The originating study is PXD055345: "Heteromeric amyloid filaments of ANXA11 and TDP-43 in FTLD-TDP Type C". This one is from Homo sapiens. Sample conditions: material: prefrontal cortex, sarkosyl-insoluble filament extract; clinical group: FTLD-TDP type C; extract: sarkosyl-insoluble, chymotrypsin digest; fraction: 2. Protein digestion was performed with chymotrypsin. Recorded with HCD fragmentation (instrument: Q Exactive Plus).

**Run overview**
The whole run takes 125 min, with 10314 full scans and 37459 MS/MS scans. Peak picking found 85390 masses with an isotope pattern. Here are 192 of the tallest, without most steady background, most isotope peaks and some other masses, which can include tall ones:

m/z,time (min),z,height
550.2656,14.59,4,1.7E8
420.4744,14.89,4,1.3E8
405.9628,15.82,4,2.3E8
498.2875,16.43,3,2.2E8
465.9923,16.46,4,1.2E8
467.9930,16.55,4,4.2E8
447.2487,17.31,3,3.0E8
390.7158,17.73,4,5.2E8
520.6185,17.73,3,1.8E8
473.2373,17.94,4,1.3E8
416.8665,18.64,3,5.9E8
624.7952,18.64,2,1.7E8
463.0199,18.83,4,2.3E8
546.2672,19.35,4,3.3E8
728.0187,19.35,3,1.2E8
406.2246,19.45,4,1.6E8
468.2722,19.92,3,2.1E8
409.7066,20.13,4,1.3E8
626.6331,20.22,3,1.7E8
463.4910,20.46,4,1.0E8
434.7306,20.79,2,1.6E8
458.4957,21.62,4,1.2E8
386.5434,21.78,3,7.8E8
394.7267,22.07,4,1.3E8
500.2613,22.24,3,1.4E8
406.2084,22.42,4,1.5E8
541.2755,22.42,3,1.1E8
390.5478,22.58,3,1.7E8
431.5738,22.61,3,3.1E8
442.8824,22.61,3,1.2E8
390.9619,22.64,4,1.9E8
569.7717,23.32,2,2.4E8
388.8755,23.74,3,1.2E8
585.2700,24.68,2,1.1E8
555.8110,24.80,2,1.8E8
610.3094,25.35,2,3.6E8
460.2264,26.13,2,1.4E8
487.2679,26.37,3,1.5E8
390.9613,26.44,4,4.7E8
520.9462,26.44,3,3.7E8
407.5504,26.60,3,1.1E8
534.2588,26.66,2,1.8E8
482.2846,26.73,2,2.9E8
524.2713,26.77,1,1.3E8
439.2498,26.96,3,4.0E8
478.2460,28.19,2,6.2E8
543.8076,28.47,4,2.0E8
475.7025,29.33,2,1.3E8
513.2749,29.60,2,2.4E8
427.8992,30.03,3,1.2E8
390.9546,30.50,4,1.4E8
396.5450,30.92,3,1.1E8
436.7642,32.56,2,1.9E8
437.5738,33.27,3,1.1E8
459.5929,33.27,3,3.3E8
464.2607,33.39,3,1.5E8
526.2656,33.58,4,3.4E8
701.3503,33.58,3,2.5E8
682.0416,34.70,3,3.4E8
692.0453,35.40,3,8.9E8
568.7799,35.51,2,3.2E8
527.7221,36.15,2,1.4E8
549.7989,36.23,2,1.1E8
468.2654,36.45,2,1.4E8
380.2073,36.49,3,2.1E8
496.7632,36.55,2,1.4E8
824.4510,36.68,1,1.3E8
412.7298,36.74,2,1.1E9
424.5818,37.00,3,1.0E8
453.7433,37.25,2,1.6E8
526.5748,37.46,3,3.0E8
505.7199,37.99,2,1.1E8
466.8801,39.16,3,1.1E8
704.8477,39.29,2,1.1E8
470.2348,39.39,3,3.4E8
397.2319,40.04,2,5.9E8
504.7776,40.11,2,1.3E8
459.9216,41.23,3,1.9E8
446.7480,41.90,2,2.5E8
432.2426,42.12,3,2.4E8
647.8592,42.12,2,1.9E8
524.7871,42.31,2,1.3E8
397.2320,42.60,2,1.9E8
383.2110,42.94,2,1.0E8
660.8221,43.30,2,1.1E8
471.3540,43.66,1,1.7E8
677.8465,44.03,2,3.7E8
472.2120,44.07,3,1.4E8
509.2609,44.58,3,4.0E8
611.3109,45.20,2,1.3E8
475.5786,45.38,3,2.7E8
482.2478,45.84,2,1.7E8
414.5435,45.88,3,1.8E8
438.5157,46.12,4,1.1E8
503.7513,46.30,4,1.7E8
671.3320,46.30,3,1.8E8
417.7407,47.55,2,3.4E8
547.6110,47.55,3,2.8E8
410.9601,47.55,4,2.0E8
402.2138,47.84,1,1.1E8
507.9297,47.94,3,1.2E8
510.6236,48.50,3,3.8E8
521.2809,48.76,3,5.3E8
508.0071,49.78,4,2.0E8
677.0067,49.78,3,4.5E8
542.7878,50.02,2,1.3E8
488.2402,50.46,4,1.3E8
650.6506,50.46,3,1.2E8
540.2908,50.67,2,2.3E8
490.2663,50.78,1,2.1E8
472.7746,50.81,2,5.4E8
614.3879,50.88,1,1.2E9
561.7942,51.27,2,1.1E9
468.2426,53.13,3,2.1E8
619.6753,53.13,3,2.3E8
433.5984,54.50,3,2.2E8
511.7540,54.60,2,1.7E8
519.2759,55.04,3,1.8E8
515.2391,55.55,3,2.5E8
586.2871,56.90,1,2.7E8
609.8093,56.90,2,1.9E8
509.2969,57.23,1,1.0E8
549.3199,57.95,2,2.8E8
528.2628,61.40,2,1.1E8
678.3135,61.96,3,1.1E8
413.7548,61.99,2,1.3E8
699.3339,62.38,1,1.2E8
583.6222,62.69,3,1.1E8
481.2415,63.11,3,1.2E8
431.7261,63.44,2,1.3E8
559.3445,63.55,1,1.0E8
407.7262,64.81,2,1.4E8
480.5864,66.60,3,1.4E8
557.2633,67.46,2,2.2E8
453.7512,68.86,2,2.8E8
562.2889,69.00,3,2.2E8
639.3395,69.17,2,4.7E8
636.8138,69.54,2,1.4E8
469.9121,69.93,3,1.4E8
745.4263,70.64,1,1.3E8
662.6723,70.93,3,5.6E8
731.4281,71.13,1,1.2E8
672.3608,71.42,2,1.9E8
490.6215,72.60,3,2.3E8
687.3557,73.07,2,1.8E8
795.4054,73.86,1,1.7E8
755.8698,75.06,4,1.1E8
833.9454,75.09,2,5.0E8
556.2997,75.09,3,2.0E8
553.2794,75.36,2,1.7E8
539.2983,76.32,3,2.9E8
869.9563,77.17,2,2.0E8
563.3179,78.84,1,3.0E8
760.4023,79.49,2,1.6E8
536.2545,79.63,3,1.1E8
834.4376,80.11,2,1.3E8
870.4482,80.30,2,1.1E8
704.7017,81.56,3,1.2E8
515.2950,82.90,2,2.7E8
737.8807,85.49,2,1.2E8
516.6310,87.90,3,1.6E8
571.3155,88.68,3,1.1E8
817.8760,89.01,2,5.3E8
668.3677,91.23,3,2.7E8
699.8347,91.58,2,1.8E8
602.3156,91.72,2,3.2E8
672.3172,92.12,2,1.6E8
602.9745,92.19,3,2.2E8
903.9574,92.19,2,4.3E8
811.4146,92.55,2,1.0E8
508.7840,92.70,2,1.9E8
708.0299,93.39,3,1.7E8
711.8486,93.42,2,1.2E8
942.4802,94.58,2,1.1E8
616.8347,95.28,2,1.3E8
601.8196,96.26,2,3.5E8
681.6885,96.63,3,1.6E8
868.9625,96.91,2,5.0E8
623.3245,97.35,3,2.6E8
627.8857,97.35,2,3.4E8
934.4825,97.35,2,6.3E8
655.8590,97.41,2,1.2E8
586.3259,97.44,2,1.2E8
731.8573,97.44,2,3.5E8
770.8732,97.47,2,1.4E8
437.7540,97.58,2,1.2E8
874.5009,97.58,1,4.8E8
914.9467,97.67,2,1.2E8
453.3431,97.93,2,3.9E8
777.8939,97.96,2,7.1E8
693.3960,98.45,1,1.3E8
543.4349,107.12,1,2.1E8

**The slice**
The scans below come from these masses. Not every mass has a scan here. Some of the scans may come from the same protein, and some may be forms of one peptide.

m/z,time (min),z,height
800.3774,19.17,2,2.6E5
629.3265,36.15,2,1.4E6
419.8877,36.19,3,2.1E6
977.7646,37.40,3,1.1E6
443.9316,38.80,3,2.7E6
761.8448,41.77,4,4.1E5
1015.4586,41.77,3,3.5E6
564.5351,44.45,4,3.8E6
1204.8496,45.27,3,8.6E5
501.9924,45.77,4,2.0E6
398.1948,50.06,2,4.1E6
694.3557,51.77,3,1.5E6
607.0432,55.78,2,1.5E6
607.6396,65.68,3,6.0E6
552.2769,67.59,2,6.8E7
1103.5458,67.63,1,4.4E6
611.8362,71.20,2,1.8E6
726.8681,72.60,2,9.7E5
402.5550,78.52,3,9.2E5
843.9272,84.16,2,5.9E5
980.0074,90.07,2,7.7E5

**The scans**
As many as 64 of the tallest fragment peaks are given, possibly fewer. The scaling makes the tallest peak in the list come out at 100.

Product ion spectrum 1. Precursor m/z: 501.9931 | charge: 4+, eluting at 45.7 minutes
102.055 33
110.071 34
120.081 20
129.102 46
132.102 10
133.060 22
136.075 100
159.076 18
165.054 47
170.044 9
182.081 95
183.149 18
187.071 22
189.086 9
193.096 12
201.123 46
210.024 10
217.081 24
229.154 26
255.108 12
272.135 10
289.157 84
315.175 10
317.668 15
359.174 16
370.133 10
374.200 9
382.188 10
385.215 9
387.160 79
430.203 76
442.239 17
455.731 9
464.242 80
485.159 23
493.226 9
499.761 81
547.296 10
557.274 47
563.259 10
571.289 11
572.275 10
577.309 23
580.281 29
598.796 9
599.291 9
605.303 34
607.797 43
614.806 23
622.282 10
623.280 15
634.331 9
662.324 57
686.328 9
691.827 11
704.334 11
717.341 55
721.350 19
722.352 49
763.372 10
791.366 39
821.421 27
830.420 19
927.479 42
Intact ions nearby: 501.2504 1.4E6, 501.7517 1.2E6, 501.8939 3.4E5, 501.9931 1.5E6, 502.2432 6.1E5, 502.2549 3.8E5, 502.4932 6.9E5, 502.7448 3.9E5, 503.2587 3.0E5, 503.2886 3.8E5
What each peak is:
- y1 +Y, 182.081
- y4 +RQN, 580.281
- y5 +H, 717.341
- y5^2, 359.174
- y6 +I, 830.420
- y7 +P, 927.479
- y7^2, 464.242
- y8^2 +A, 499.761
- y9^2 +D, 557.274
- y10^2 +T, 607.797
- b3 +DLR, 385.215
- b4 +G, 442.239
- b5 +Y, 605.303
- b6 +G, 662.324
- b7 +E, 791.366
- y4-NH3, 563.259
- y7-NH3^2, 455.731
- y10-H2O^2, 598.796
- y12-H2O^2, 691.827
- b13-H2O^2, 704.334
- a2, 201.123
- a5, 577.309
- a6, 634.331
- a7, 763.372
- internal GE-CO, 159.076
- internal GE, 187.071
- internal TD-CO, 189.086
- internal TD, 217.081
- immonium E, 102.055
- immonium H, 110.071
- immonium Y, 136.075
Best hit: DLRGYGETDAPIHRQNY
How sure: 99%

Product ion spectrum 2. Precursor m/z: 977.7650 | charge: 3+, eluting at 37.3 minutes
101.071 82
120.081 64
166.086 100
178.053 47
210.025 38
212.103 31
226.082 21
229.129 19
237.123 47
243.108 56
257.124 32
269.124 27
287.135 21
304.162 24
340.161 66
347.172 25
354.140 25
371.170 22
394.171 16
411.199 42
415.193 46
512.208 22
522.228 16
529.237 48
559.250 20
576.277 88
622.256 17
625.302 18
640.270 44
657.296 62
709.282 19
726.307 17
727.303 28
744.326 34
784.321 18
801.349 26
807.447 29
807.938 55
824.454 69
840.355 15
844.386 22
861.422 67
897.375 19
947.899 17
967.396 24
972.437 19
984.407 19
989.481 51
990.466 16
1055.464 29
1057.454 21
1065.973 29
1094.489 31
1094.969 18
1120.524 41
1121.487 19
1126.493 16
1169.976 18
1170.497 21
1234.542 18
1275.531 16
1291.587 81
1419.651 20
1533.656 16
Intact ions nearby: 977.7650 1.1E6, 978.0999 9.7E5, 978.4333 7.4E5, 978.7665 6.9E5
What each peak is:
- y1 +F, 166.086
- y2 +A, 237.123
- y5 +PNQ, 576.277
- y7 +RE, 861.422
- y8 +Q, 989.481
- y9 +M, 1120.524
- y11 +GN, 1291.587
- y12 +Q, 1419.651
- y19^2, 1065.973
- y20^2 +G, 1094.489
- b3 +ASQ, 287.135
- b4 +Q, 415.193
- b5 +N, 529.237
- b6 +Q, 657.296
- b7 +S, 744.326
- b8 +G, 801.349
- y3-H2O, 347.172
- y5-NH3, 559.250
- y7-NH3, 844.386
- y19-NH3^2, 1057.454
- b3-H2O, 269.124
- b5-NH3, 512.208
- b6-NH3, 640.270
- b7-NH3, 727.303
- b8-NH3, 784.321
- b24-NH3^2, 1275.531
- internal PN, 212.103
- internal QQ-CO, 229.129
- internal QN, 243.108
- internal QQ, 257.124
- internal PNQ, 340.161
- internal QQN, 371.170
- internal PNQA, 411.199
- immonium Q, 101.071
- immonium F, 120.081
Best hit: ASQQNQSGPSGNNQNQGNMQREPNQAF
How sure: 99%

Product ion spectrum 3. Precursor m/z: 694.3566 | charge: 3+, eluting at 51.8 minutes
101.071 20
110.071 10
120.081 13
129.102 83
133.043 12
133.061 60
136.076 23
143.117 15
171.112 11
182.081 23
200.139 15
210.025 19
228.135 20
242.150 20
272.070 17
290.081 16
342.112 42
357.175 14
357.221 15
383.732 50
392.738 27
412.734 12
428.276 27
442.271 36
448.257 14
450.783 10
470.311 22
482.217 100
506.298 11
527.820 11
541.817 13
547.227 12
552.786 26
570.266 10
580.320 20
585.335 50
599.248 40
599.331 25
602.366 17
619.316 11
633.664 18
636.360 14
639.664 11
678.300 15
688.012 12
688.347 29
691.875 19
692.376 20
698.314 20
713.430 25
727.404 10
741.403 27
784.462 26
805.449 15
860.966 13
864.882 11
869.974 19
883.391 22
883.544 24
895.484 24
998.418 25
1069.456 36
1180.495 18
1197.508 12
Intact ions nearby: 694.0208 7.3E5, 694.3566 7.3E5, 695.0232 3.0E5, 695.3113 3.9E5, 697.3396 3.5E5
What each peak is:
- y1 +Y, 182.081
- y2 +C(cam), 342.112
- y4 +KE, 599.248
- y5 +V, 698.314
- y7 +GQ, 883.391
- y8 +D, 998.418
- y9 +A, 1069.456
- y10 +Q, 1197.508
- b3 +RTV, 357.221
- b4 +L, 470.311
- b5 +D, 585.335
- b6 +K, 713.430
- b7 +A, 784.462
- b7^2, 392.738
- b8 +V, 883.544
- b8^2, 442.271
- b9^2 +Q, 506.298
- b10^2 +A, 541.817
- b11^2 +D, 599.331
- b13^2 +GQ, 691.875
- b14^2 +V, 741.403
- b15^2 +K, 805.449
- b16^2 +E, 869.974
- y10-NH3, 1180.495
- b7-H2O^2, 383.732
- b16-H2O^2, 860.966
- precursor-H2O^3, 688.012
- precursor-NH3^3, 688.347
- internal AV-CO, 143.117
- internal AV, 171.112
- internal KA, 200.139
- internal VQ, 228.135
- internal EC(cam)-H2O, 272.070
- internal EC(cam), 290.081
- immonium Q, 101.071
- immonium C(cam), 133.043
- immonium Y, 136.076
- b13^2 13C, 692.376
Best hit: RTVLDKAVQADGQVKEC(cam)Y picked at isotope +1
How sure: 99%

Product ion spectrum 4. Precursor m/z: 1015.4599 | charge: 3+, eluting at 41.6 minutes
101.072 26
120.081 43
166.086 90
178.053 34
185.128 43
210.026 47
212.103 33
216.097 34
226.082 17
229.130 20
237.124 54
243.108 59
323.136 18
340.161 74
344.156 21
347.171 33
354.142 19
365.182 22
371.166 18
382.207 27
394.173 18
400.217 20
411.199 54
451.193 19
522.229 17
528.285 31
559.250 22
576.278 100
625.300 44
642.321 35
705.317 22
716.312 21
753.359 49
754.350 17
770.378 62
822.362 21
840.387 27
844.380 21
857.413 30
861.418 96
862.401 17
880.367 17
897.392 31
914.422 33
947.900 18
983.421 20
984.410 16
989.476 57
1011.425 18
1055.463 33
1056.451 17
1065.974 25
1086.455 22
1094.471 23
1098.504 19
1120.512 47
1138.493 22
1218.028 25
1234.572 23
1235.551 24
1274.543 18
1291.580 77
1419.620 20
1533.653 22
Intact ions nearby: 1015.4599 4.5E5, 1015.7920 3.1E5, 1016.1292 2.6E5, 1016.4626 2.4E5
Against scan 2, this peptide measures about 113.08 Da heavier. Shared peaks include that scan's y5, y7, y8, y9, y11, y12, y19^2 and y20^2. Moved by the same mass: that scan's b3 to 400.217 (b4 here), b4 to 528.285 (b5 here), b5 to 642.321 (b6 here), b6 to 770.378 (b7 here), b7 to 857.413 (b8 here).
What each peak is:
- y1 +F, 166.086
- y2 +A, 237.124
- y3 +Q, 365.182
- y5 +PN, 576.278
- y6 +E, 705.317
- y7 +R, 861.418
- y8 +Q, 989.476
- y9 +M, 1120.512
- y10 +N, 1234.572
- y11 +G, 1291.580
- y12 +Q, 1419.620
- y19^2, 1065.974
- y20^2 +G, 1094.471
- b2 +LA, 185.128
- b4 +SQ, 400.217
- b5 +Q, 528.285
- b6 +N, 642.321
- b7 +Q, 770.378
- b8 +S, 857.413
- b9 +G, 914.422
- b11 +PS, 1098.504
- y3-H2O, 347.171
- y5-NH3, 559.250
- y7-NH3, 844.380
- y11-NH3, 1274.543
- y14-H2O^2, 822.362
- b4-H2O, 382.207
- b6-NH3, 625.300
- b7-NH3, 753.359
- b8-NH3, 840.387
- b9-NH3, 897.392
- b12-NH3, 1138.493
- internal PN, 212.103
- internal SQ, 216.097
- internal QN, 243.108
- internal PNQ, 340.161
- internal SQQ, 344.156
- internal QQN, 371.166
- internal PNQA, 411.199
- immonium Q, 101.072
- immonium F, 120.081
Best hit: LASQQNQSGPSGNNQNQGNMQREPNQAF
How sure: 99%

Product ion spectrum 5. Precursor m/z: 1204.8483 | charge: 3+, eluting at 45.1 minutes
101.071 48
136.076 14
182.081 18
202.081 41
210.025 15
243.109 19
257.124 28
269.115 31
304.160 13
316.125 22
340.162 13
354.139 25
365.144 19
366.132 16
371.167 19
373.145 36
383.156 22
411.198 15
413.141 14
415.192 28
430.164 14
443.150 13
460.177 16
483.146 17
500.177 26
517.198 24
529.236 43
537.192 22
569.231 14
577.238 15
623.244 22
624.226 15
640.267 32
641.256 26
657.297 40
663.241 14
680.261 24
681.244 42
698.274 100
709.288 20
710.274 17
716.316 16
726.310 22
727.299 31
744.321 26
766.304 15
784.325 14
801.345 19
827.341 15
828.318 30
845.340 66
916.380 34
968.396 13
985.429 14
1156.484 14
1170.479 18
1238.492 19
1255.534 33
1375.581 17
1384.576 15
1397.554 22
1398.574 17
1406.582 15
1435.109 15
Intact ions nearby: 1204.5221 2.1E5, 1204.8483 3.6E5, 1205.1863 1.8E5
What each peak is:
- y1 +Y, 182.081
- y2 +S, 269.115
- y3 +N, 383.156
- y6 +SGN, 641.256
- y7 +G, 698.274
- y8 +F, 845.340
- y9 +A, 916.380
- y12 +PNQ, 1255.534
- y13 +E, 1384.576
- b4, 415.192
- b5 +N, 529.236
- b6 +Q, 657.297
- b7 +S, 744.321
- b8 +G, 801.345
- b10 +PS, 985.429
- b12 +GN, 1156.484
- y3-H2O, 365.144
- y3-NH3, 366.132
- y5-NH3, 537.192
- y6-H2O, 623.244
- y6-NH3, 624.226
- y7-H2O, 680.261
- y7-NH3, 681.244
- y8-H2O, 827.341
- y8-NH3, 828.318
- y12-NH3, 1238.492
- b6-NH3, 640.267
- b7-H2O, 726.310
- b7-NH3, 727.299
- b8-NH3, 784.325
- b10-NH3, 968.396
- internal NS, 202.081
- internal QN, 243.109
- internal QQ, 257.124
- internal NNS, 316.125
- internal PNQ, 340.162
- internal QQN, 371.167
- internal SGNN, 373.145
- internal PNQA, 411.198
- immonium Q, 101.071
- immonium Y, 136.076
Best hit: ASQQNQSGPSGNNQNQGNMQREPNQAFGSGNNSY picked at isotope +2
How sure: 50%
Other possibilities: ASQQNQSGPSGNNQN(deam)QGNMQREPNQAFGSGNNSY picked at isotope +1 (10%); ASQQNQSGPSGNNQNQGN(deam)MQREPNQAFGSGNNSY picked at isotope +1 (10%); ASQQNQSGPSGNN(deam)QNQGNMQREPNQAFGSGNNSY picked at isotope +1 (10%)
A deamidated peptide is hard to tell from a heavier isotope of the unmodified one.

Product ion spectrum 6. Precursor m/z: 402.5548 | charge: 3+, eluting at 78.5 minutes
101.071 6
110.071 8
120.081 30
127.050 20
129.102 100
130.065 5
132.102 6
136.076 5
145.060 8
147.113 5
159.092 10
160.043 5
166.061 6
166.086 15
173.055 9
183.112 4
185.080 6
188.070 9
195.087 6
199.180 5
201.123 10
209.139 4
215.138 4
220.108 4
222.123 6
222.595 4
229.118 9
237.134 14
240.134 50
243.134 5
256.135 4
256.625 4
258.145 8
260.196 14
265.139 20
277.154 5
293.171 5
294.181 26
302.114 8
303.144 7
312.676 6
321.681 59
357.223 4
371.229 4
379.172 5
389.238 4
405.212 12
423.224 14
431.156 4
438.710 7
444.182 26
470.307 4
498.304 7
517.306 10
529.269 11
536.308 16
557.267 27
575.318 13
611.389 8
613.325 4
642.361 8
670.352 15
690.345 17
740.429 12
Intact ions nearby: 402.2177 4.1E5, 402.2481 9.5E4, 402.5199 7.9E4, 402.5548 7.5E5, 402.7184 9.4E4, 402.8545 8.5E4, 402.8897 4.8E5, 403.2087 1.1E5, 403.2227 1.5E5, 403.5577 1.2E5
What each peak is:
- y1 +F, 166.086
- y2 +K, 294.181
- y3 +E, 423.224
- y4 +I, 536.308
- y8^2, 517.306
- b2 +GD, 173.055
- b4 +DR, 444.182
- b4^2, 222.595
- b5 +L, 557.267
- b6 +L, 670.352
- y2-NH3, 277.154
- y3-H2O, 405.212
- a2, 145.060
- a5, 529.269
- a6, 642.361
- internal IEK, 371.229
- internal DRLL, 498.304
- immonium F, 120.081
Best hit: GDDRLLIEKF
How sure: 99%

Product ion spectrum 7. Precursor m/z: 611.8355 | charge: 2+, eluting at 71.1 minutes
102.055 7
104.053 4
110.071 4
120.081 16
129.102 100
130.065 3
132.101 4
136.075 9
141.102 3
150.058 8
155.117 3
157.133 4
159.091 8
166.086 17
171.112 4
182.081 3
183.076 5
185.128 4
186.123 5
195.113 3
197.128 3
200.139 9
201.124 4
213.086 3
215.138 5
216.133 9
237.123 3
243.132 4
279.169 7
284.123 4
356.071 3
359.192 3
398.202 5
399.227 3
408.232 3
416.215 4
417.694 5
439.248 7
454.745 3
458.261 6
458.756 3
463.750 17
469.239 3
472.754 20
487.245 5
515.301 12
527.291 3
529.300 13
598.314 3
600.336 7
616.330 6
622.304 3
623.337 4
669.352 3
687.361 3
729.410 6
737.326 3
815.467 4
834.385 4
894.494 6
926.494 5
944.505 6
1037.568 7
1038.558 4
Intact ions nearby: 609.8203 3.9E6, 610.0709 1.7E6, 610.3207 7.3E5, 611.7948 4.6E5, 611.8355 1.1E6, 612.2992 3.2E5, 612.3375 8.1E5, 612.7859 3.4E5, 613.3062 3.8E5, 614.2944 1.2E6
What each peak is:
- y1 +F, 166.086
- y2 +I, 279.169
- y5 +SKE, 623.337
- y8 +SAI, 894.494
- b4, 416.215
- b5 +A, 487.245
- b6 +I, 600.336
- b7 +S, 687.361
- b8 +K, 815.467
- b8^2, 408.232
- b9 +E, 944.505
- b9^2, 472.754
- b10^2 +I, 529.300
- b2-H2O, 183.076
- b4-H2O, 398.202
- b5-H2O, 469.239
- b7-H2O, 669.352
- b8-H2O^2, 399.227
- b9-H2O, 926.494
- b9-H2O^2, 463.750
- a1, 102.055
- internal SAIS, 359.192
- internal ISKE, 458.261
- immonium F, 120.081
Best hit: (ac)-SAKSAISKEIF
How sure: 99%

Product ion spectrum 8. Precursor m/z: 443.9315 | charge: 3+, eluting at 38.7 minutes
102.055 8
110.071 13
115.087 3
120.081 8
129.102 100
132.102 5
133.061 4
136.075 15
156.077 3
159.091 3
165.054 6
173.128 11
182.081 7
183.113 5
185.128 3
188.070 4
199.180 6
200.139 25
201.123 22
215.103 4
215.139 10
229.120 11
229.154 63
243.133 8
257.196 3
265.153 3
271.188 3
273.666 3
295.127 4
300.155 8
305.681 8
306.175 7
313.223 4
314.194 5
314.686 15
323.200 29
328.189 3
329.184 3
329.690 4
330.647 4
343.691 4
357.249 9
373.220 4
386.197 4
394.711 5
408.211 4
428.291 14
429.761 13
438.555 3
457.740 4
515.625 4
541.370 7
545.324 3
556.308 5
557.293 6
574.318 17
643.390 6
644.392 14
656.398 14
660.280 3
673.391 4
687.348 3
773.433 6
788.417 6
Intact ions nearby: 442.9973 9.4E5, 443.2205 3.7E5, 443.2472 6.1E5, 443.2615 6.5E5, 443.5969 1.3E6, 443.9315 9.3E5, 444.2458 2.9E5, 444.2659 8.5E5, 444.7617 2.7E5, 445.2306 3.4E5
What each peak is:
- y1 +L, 132.102
- y2 +P, 229.154
- y3 +K, 357.249
- y4 +A, 428.291
- y5 +L, 541.370
- y5^2, 271.188
- y6 +D, 656.398
- b2 +KK, 257.196
- b2^2, 129.102
- b5 +TSE, 574.318
- b6 +V, 673.391
- b7 +D, 788.417
- b7^2, 394.711
- b5-H2O, 556.308
- b5-NH3, 557.293
- b6-H2O^2, 328.189
- b7-NH3^2, 386.197
- internal LA, 185.128
- internal AK, 200.139
- internal EV-CO, 201.123
- internal VD, 215.103
- internal EV, 229.120
- internal DLA, 300.155
- internal LAK, 313.223
- immonium E, 102.055
Best hit: KKTSEVDLAKPL picked at isotope +1
How sure: 99%

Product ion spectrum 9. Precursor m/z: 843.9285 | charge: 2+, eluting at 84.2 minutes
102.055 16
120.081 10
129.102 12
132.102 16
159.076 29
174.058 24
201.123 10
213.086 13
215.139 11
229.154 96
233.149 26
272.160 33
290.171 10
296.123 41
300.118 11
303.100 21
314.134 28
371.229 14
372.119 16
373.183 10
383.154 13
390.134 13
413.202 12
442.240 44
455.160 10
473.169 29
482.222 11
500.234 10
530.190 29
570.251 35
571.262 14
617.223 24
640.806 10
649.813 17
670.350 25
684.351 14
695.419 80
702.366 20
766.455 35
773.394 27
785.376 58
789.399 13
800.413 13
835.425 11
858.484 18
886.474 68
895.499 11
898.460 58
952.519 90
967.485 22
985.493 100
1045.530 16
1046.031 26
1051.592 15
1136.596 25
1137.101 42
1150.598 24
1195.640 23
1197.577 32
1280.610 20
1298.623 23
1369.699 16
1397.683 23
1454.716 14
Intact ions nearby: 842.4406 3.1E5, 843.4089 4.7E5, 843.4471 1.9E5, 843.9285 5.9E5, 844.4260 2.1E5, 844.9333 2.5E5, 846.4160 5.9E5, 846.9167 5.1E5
What each peak is:
- y1 +L, 132.102
- y2 +T, 233.149
- y3 +G, 290.171
- y7, 702.366
- y8 +S, 789.399
- y15^2, 800.413
- b3 +SRE, 373.183
- b6 +PTV, 670.350
- b7 +D, 785.376
- b8 +I, 898.460
- b9 +S, 985.493
- b11 +PD, 1197.577
- b12 +T, 1298.623
- b12^2, 649.813
- b13 +V, 1397.683
- b14 +G, 1454.716
- y2-H2O, 215.139
- y3-H2O, 272.160
- y4-H2O, 371.229
- y7-H2O, 684.351
- b9-H2O, 967.485
- b12-H2O, 1280.610
- b12-H2O^2, 640.806
- a13, 1369.699
- precursor-NH3^2, 835.425
- internal PDT-H2O, 296.123
- internal SPD, 300.118
- internal PDT, 314.134
- internal PTVD, 413.202
- immonium E, 102.055
Best hit: SREPTVDISPDTVGTL
How sure: 99%

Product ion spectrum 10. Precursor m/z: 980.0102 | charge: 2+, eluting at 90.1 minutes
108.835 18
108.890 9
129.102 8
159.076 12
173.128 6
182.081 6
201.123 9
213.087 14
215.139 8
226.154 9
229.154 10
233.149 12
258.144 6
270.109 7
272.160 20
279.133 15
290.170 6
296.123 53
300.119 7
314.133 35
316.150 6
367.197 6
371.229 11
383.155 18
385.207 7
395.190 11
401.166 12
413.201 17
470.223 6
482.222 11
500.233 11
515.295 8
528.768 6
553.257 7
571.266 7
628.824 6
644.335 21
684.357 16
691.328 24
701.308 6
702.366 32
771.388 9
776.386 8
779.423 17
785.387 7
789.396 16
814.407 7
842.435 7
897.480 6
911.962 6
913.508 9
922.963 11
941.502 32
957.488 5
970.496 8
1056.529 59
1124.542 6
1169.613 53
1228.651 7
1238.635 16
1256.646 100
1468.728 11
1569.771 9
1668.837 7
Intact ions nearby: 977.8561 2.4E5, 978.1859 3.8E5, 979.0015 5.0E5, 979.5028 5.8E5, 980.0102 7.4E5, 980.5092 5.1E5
What each peak is:
- y2 +TL, 233.149
- y3 +G, 290.170
- y7, 702.366
- y8 +S, 789.396
- b2 +SA, 159.076
- b3 +L, 272.160
- b5 +SR, 515.295
- b6 +E, 644.335
- b8 +PT, 842.435
- b9 +V, 941.502
- b10 +D, 1056.529
- b10^2, 528.768
- b11 +I, 1169.613
- b12 +S, 1256.646
- b12^2, 628.824
- b14 +PD, 1468.728
- b15 +T, 1569.771
- b15^2, 785.387
- b16 +V, 1668.837
- y2-H2O, 215.139
- y4-H2O, 371.229
- y7-H2O, 684.357
- y8-H2O, 771.388
- b12-H2O, 1238.635
- b15-H2O^2, 776.386
- a9, 913.508
- a12, 1228.651
- precursor-H2O^2, 970.496
- internal LS-CO, 173.128
- internal LS, 201.123
- internal PD, 213.087
- internal TVG, 258.144
- internal PDT-H2O, 296.123
- internal SPD, 300.119
- internal PDT, 314.133
- internal TVD, 316.150
- internal SPDT, 401.166
- internal PTVD, 413.201
- internal PDTVG, 470.223
Best hit: SALSREPTVDISPDTVGTL picked at isotope +1
How sure: 99%

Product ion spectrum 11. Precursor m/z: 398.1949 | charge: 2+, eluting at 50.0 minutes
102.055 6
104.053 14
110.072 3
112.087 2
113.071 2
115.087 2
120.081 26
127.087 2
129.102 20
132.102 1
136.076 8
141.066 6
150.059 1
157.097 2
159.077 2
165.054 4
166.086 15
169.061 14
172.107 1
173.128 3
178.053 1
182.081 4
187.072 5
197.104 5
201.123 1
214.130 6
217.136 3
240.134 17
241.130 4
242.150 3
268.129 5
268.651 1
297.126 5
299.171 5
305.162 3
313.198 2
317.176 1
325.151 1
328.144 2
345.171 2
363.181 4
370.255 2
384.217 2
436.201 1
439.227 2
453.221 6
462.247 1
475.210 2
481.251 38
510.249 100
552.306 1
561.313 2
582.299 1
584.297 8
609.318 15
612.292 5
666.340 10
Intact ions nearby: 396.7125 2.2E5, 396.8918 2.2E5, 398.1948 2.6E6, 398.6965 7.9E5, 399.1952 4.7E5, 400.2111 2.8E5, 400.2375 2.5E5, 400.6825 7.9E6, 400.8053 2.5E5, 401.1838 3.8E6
What each peak is:
- y1 +F, 166.086
- y2 +M, 297.126
- y4 +GR, 510.249
- y5 +V, 609.318
- y5^2, 305.162
- y6 +G, 666.340
- b2 +EG, 187.072
- y3-NH3, 436.201
- b2-H2O, 169.061
- b3-H2O, 268.129
- b4-H2O, 325.151
- b5-H2O, 481.251
- b5-H2O^2, 241.130
- b6-H2O, 612.292
- a1, 102.055
- a2, 159.077
- internal GV-CO, 129.102
- internal GV, 157.097
- internal GR, 214.130
- internal VGR, 313.198
- internal GRM, 345.171
- immonium M, 104.053
- immonium R-NH3, 112.087
- immonium F, 120.081
Best hit: EGVGRMF
How sure: 99%

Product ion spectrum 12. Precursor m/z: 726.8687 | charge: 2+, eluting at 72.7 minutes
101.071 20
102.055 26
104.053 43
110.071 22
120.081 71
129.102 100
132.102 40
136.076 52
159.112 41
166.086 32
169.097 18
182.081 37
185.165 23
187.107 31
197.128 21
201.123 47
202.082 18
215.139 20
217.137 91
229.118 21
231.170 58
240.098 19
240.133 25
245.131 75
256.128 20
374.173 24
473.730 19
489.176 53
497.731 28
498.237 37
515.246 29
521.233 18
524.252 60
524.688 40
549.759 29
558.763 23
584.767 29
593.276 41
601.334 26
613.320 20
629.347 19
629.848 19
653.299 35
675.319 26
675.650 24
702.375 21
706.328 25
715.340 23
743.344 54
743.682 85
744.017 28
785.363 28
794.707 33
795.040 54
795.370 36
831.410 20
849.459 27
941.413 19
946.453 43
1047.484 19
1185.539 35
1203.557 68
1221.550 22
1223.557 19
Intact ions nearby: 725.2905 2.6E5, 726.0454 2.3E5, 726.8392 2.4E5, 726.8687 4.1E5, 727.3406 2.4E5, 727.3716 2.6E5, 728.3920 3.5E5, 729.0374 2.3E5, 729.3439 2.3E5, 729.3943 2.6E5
What each peak is:
- y1 +L, 132.102
- y2 +V, 231.170
- b2 +ML, 245.131
- b3 +E, 374.173
- b5 +KV, 601.334
- b6 +T, 702.375
- b8 +ED, 946.453
- b8^2, 473.730
- b9^2 +T, 524.252
- b11 +SS, 1221.550
- b9-H2O^2, 515.246
- b10-H2O^2, 558.763
- b11-H2O, 1203.557
- a2, 217.137
- immonium E, 102.055
- immonium M, 104.053
Best hit: MLEKVTEDTSSVL picked at isotope +1
How sure: 99%

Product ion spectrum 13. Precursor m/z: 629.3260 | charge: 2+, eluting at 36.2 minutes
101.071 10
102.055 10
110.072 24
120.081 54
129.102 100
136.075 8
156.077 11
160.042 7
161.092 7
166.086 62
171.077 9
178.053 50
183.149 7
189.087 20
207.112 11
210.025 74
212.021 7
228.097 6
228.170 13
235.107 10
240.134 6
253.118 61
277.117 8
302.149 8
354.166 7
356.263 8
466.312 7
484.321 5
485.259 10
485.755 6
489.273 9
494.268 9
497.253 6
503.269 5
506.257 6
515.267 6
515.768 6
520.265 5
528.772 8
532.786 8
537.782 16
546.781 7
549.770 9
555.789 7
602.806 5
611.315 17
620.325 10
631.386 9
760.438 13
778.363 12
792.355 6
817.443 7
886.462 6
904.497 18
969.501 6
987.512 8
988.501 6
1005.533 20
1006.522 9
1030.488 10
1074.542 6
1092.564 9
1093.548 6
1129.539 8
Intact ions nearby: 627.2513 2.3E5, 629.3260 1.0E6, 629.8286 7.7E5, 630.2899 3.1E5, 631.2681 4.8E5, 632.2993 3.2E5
What each peak is:
- y1 +F, 166.086
- y2 +S, 253.118
- y3 +T, 354.166
- y9, 1030.488
- y10 +V, 1129.539
- b2 +KV, 228.170
- b3 +K, 356.263
- b4 +Q, 484.321
- b5 +F, 631.386
- b6 +E, 760.438
- b7 +G, 817.443
- b8 +S, 904.497
- b9 +T, 1005.533
- b9^2, 503.269
- b10 +S, 1092.564
- b10^2, 546.781
- y2-H2O, 235.107
- b4-H2O, 466.312
- b8-H2O, 886.462
- b9-H2O, 987.512
- b9-NH3, 988.501
- b9-H2O^2, 494.268
- b10-H2O, 1074.542
- b10-H2O^2, 537.782
- precursor-H2O^2, 620.325
- internal ST-CO, 161.092
- internal ST-H2O, 171.077
- internal ST, 189.087
- internal FE, 277.117
- immonium Q, 101.071
- immonium E, 102.055
- immonium F, 120.081
Best hit: KVKQFEGSTSF
How sure: 99%

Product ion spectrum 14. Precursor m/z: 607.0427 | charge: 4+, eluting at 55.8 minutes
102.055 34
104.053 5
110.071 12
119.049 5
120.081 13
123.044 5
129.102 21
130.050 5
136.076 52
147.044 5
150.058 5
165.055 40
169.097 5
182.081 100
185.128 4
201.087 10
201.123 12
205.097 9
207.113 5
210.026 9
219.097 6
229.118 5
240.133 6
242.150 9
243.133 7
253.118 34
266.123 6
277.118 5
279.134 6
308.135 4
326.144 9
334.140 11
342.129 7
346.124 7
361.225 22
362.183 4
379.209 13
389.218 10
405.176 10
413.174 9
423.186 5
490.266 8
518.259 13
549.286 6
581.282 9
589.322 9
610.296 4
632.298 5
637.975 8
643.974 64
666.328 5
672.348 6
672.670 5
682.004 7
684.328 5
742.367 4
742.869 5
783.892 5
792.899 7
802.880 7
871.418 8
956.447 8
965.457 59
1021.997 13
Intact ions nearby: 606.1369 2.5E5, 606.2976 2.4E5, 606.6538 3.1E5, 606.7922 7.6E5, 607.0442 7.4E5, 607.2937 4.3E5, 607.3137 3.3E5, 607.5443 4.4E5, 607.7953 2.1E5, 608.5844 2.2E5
What each peak is:
- y1 +Y, 182.081
- y2 +A, 253.118
- b3 +TSH, 326.144
- b4 +S, 413.174
- b7 +TGI, 684.328
- b14^2, 742.367
- b15^2 +T, 792.899
- b18^2 +TED, 965.457
- b18^3, 643.974
- b19^2 +L, 1021.997
- b3-H2O, 308.135
- b6-H2O^2, 277.118
- b15-H2O^2, 783.892
- b18-H2O^2, 956.447
- internal EA, 201.087
- internal DL-CO, 201.123
- internal DL, 229.118
- internal QL, 242.150
- internal LE, 243.133
- internal TED, 346.124
- immonium E, 102.055
- immonium H, 110.071
- immonium Y, 136.076
- b14^2 13C, 742.869
Best hit: TSHSTGIGRKGC(cam)QLTTEDLEAY picked at isotope +1
How sure: 90%

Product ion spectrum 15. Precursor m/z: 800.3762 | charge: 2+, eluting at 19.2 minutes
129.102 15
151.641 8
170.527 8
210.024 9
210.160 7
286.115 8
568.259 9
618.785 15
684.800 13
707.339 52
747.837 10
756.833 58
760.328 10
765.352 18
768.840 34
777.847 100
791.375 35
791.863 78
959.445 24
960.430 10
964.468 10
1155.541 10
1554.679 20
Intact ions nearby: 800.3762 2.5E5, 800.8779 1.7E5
What each peak is: no assignments
Best hit: no reliable match

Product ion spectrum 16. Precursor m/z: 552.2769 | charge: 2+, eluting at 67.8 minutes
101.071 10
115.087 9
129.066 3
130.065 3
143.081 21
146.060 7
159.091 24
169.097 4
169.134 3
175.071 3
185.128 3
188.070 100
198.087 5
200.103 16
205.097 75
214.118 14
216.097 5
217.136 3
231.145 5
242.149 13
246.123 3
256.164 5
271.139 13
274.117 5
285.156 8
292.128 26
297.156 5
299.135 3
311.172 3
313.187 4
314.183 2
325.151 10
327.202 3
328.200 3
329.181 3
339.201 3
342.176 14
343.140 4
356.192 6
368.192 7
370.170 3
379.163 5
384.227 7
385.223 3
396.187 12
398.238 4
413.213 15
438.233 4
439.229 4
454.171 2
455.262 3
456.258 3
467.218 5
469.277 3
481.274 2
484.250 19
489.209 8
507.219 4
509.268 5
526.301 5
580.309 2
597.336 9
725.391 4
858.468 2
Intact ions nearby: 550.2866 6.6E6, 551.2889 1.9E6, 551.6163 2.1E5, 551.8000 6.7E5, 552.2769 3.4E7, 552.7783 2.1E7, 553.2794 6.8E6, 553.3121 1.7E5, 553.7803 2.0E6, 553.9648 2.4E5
What each peak is:
- y1 +W, 205.097
- y2 +S, 292.128
- y3 +S, 379.163
- y4 +Q, 507.219
- b2 +AA, 143.081
- b3 +A, 214.118
- b4 +Q, 342.176
- b5 +A, 413.213
- b6 +A, 484.250
- b7 +L, 597.336
- b8 +Q, 725.391
- y2-H2O, 274.117
- y4-H2O, 489.209
- b4-NH3, 325.151
- b5-NH3, 396.187
- b7-NH3, 580.309
- a2, 115.087
- a4, 314.183
- a6, 456.258
- internal SS, 175.071
- internal AL, 185.128
- internal QS-H2O, 198.087
- internal AQ, 200.103
- internal QS, 216.097
- internal LQ, 242.149
- internal AAL, 256.164
- internal AAQ, 271.139
- internal LQS-H2O, 311.172
- internal ALQ, 313.187
- internal LQS, 329.181
- immonium Q, 101.071
- immonium W, 159.091
Best hit: AAAQAALQSSW
How sure: 99%

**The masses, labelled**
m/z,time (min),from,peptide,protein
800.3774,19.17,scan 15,not assigned,-
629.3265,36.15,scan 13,KVKQFEGSTSF,STXBP6
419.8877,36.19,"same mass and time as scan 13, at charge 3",KVKQFEGSTSF,STXBP6
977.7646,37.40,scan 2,ASQQNQSGPSGNNQNQGNMQREPNQAF,TARDBP
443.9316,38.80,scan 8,KKTSEVDLAKPL picked at isotope +1,PDCD6IP
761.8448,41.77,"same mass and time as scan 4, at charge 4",LASQQNQSGPSGNNQNQGNMQREPNQAF,TARDBP
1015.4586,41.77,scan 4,LASQQNQSGPSGNNQNQGNMQREPNQAF,TARDBP
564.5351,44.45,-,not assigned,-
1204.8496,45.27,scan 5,ASQQNQSGPSGNNQNQGNMQREPNQAFGSGNNSY picked at isotope +2 (uncertain),"TARDBP, if the peptide is right"
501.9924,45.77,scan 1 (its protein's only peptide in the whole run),DLRGYGETDAPIHRQNY,EPHX4 (rests on one peptide)
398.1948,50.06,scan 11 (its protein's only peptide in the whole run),EGVGRMF,PFDN1 (rests on one peptide)
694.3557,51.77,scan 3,RTVLDKAVQADGQVKEC(cam)Y picked at isotope +1,PDCD6IP
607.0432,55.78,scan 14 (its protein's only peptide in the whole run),TSHSTGIGRKGC(cam)QLTTEDLEAY picked at isotope +1,EPHX4 (rests on one peptide)
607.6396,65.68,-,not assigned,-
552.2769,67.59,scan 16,AAAQAALQSSW,TARDBP
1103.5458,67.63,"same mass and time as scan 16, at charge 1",AAAQAALQSSW,TARDBP
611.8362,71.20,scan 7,(ac)-SAKSAISKEIF,STXBP6
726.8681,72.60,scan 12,MLEKVTEDTSSVL picked at isotope +1,PCCA
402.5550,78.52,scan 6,GDDRLLIEKF,PCCA
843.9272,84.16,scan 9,SREPTVDISPDTVGTL,PDCD6IP
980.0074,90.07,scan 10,SALSREPTVDISPDTVGTL picked at isotope +1,PDCD6IP

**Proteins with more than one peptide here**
- Scans 1 and 14: 2 peptides of Epoxide hydrolase 4 (EPHX4, Q8IUS5). These scans cover residues 126-142 and 243-264 of its 362 residues.
- Scans 2, 4 and 16: 3 peptides of TAR DNA-binding protein 43 (TARDBP, Q13148). These scans cover residues 324-334 and 340-367 of its 414 residues. Scan 5 may belong here too.
- Scans 3, 8, 9 and 10: 4 peptides of Programmed cell death 6-interacting protein (PDCD6IP, Q8WUM4). These scans cover residues 10-21, 169-187 and 496-513 of its 868 residues.
- Scans 6 and 12: 2 peptides of Propionyl-CoA carboxylase alpha chain, mitochondrial (PCCA, P05165). These scans cover residues 254-263 and 650-662 of its 728 residues.
- Scans 7 and 13: 2 peptides of Syntaxin-binding protein 6 (STXBP6, Q8NFX7). These scans cover residues 2-12 and 64-74 of its 210 residues.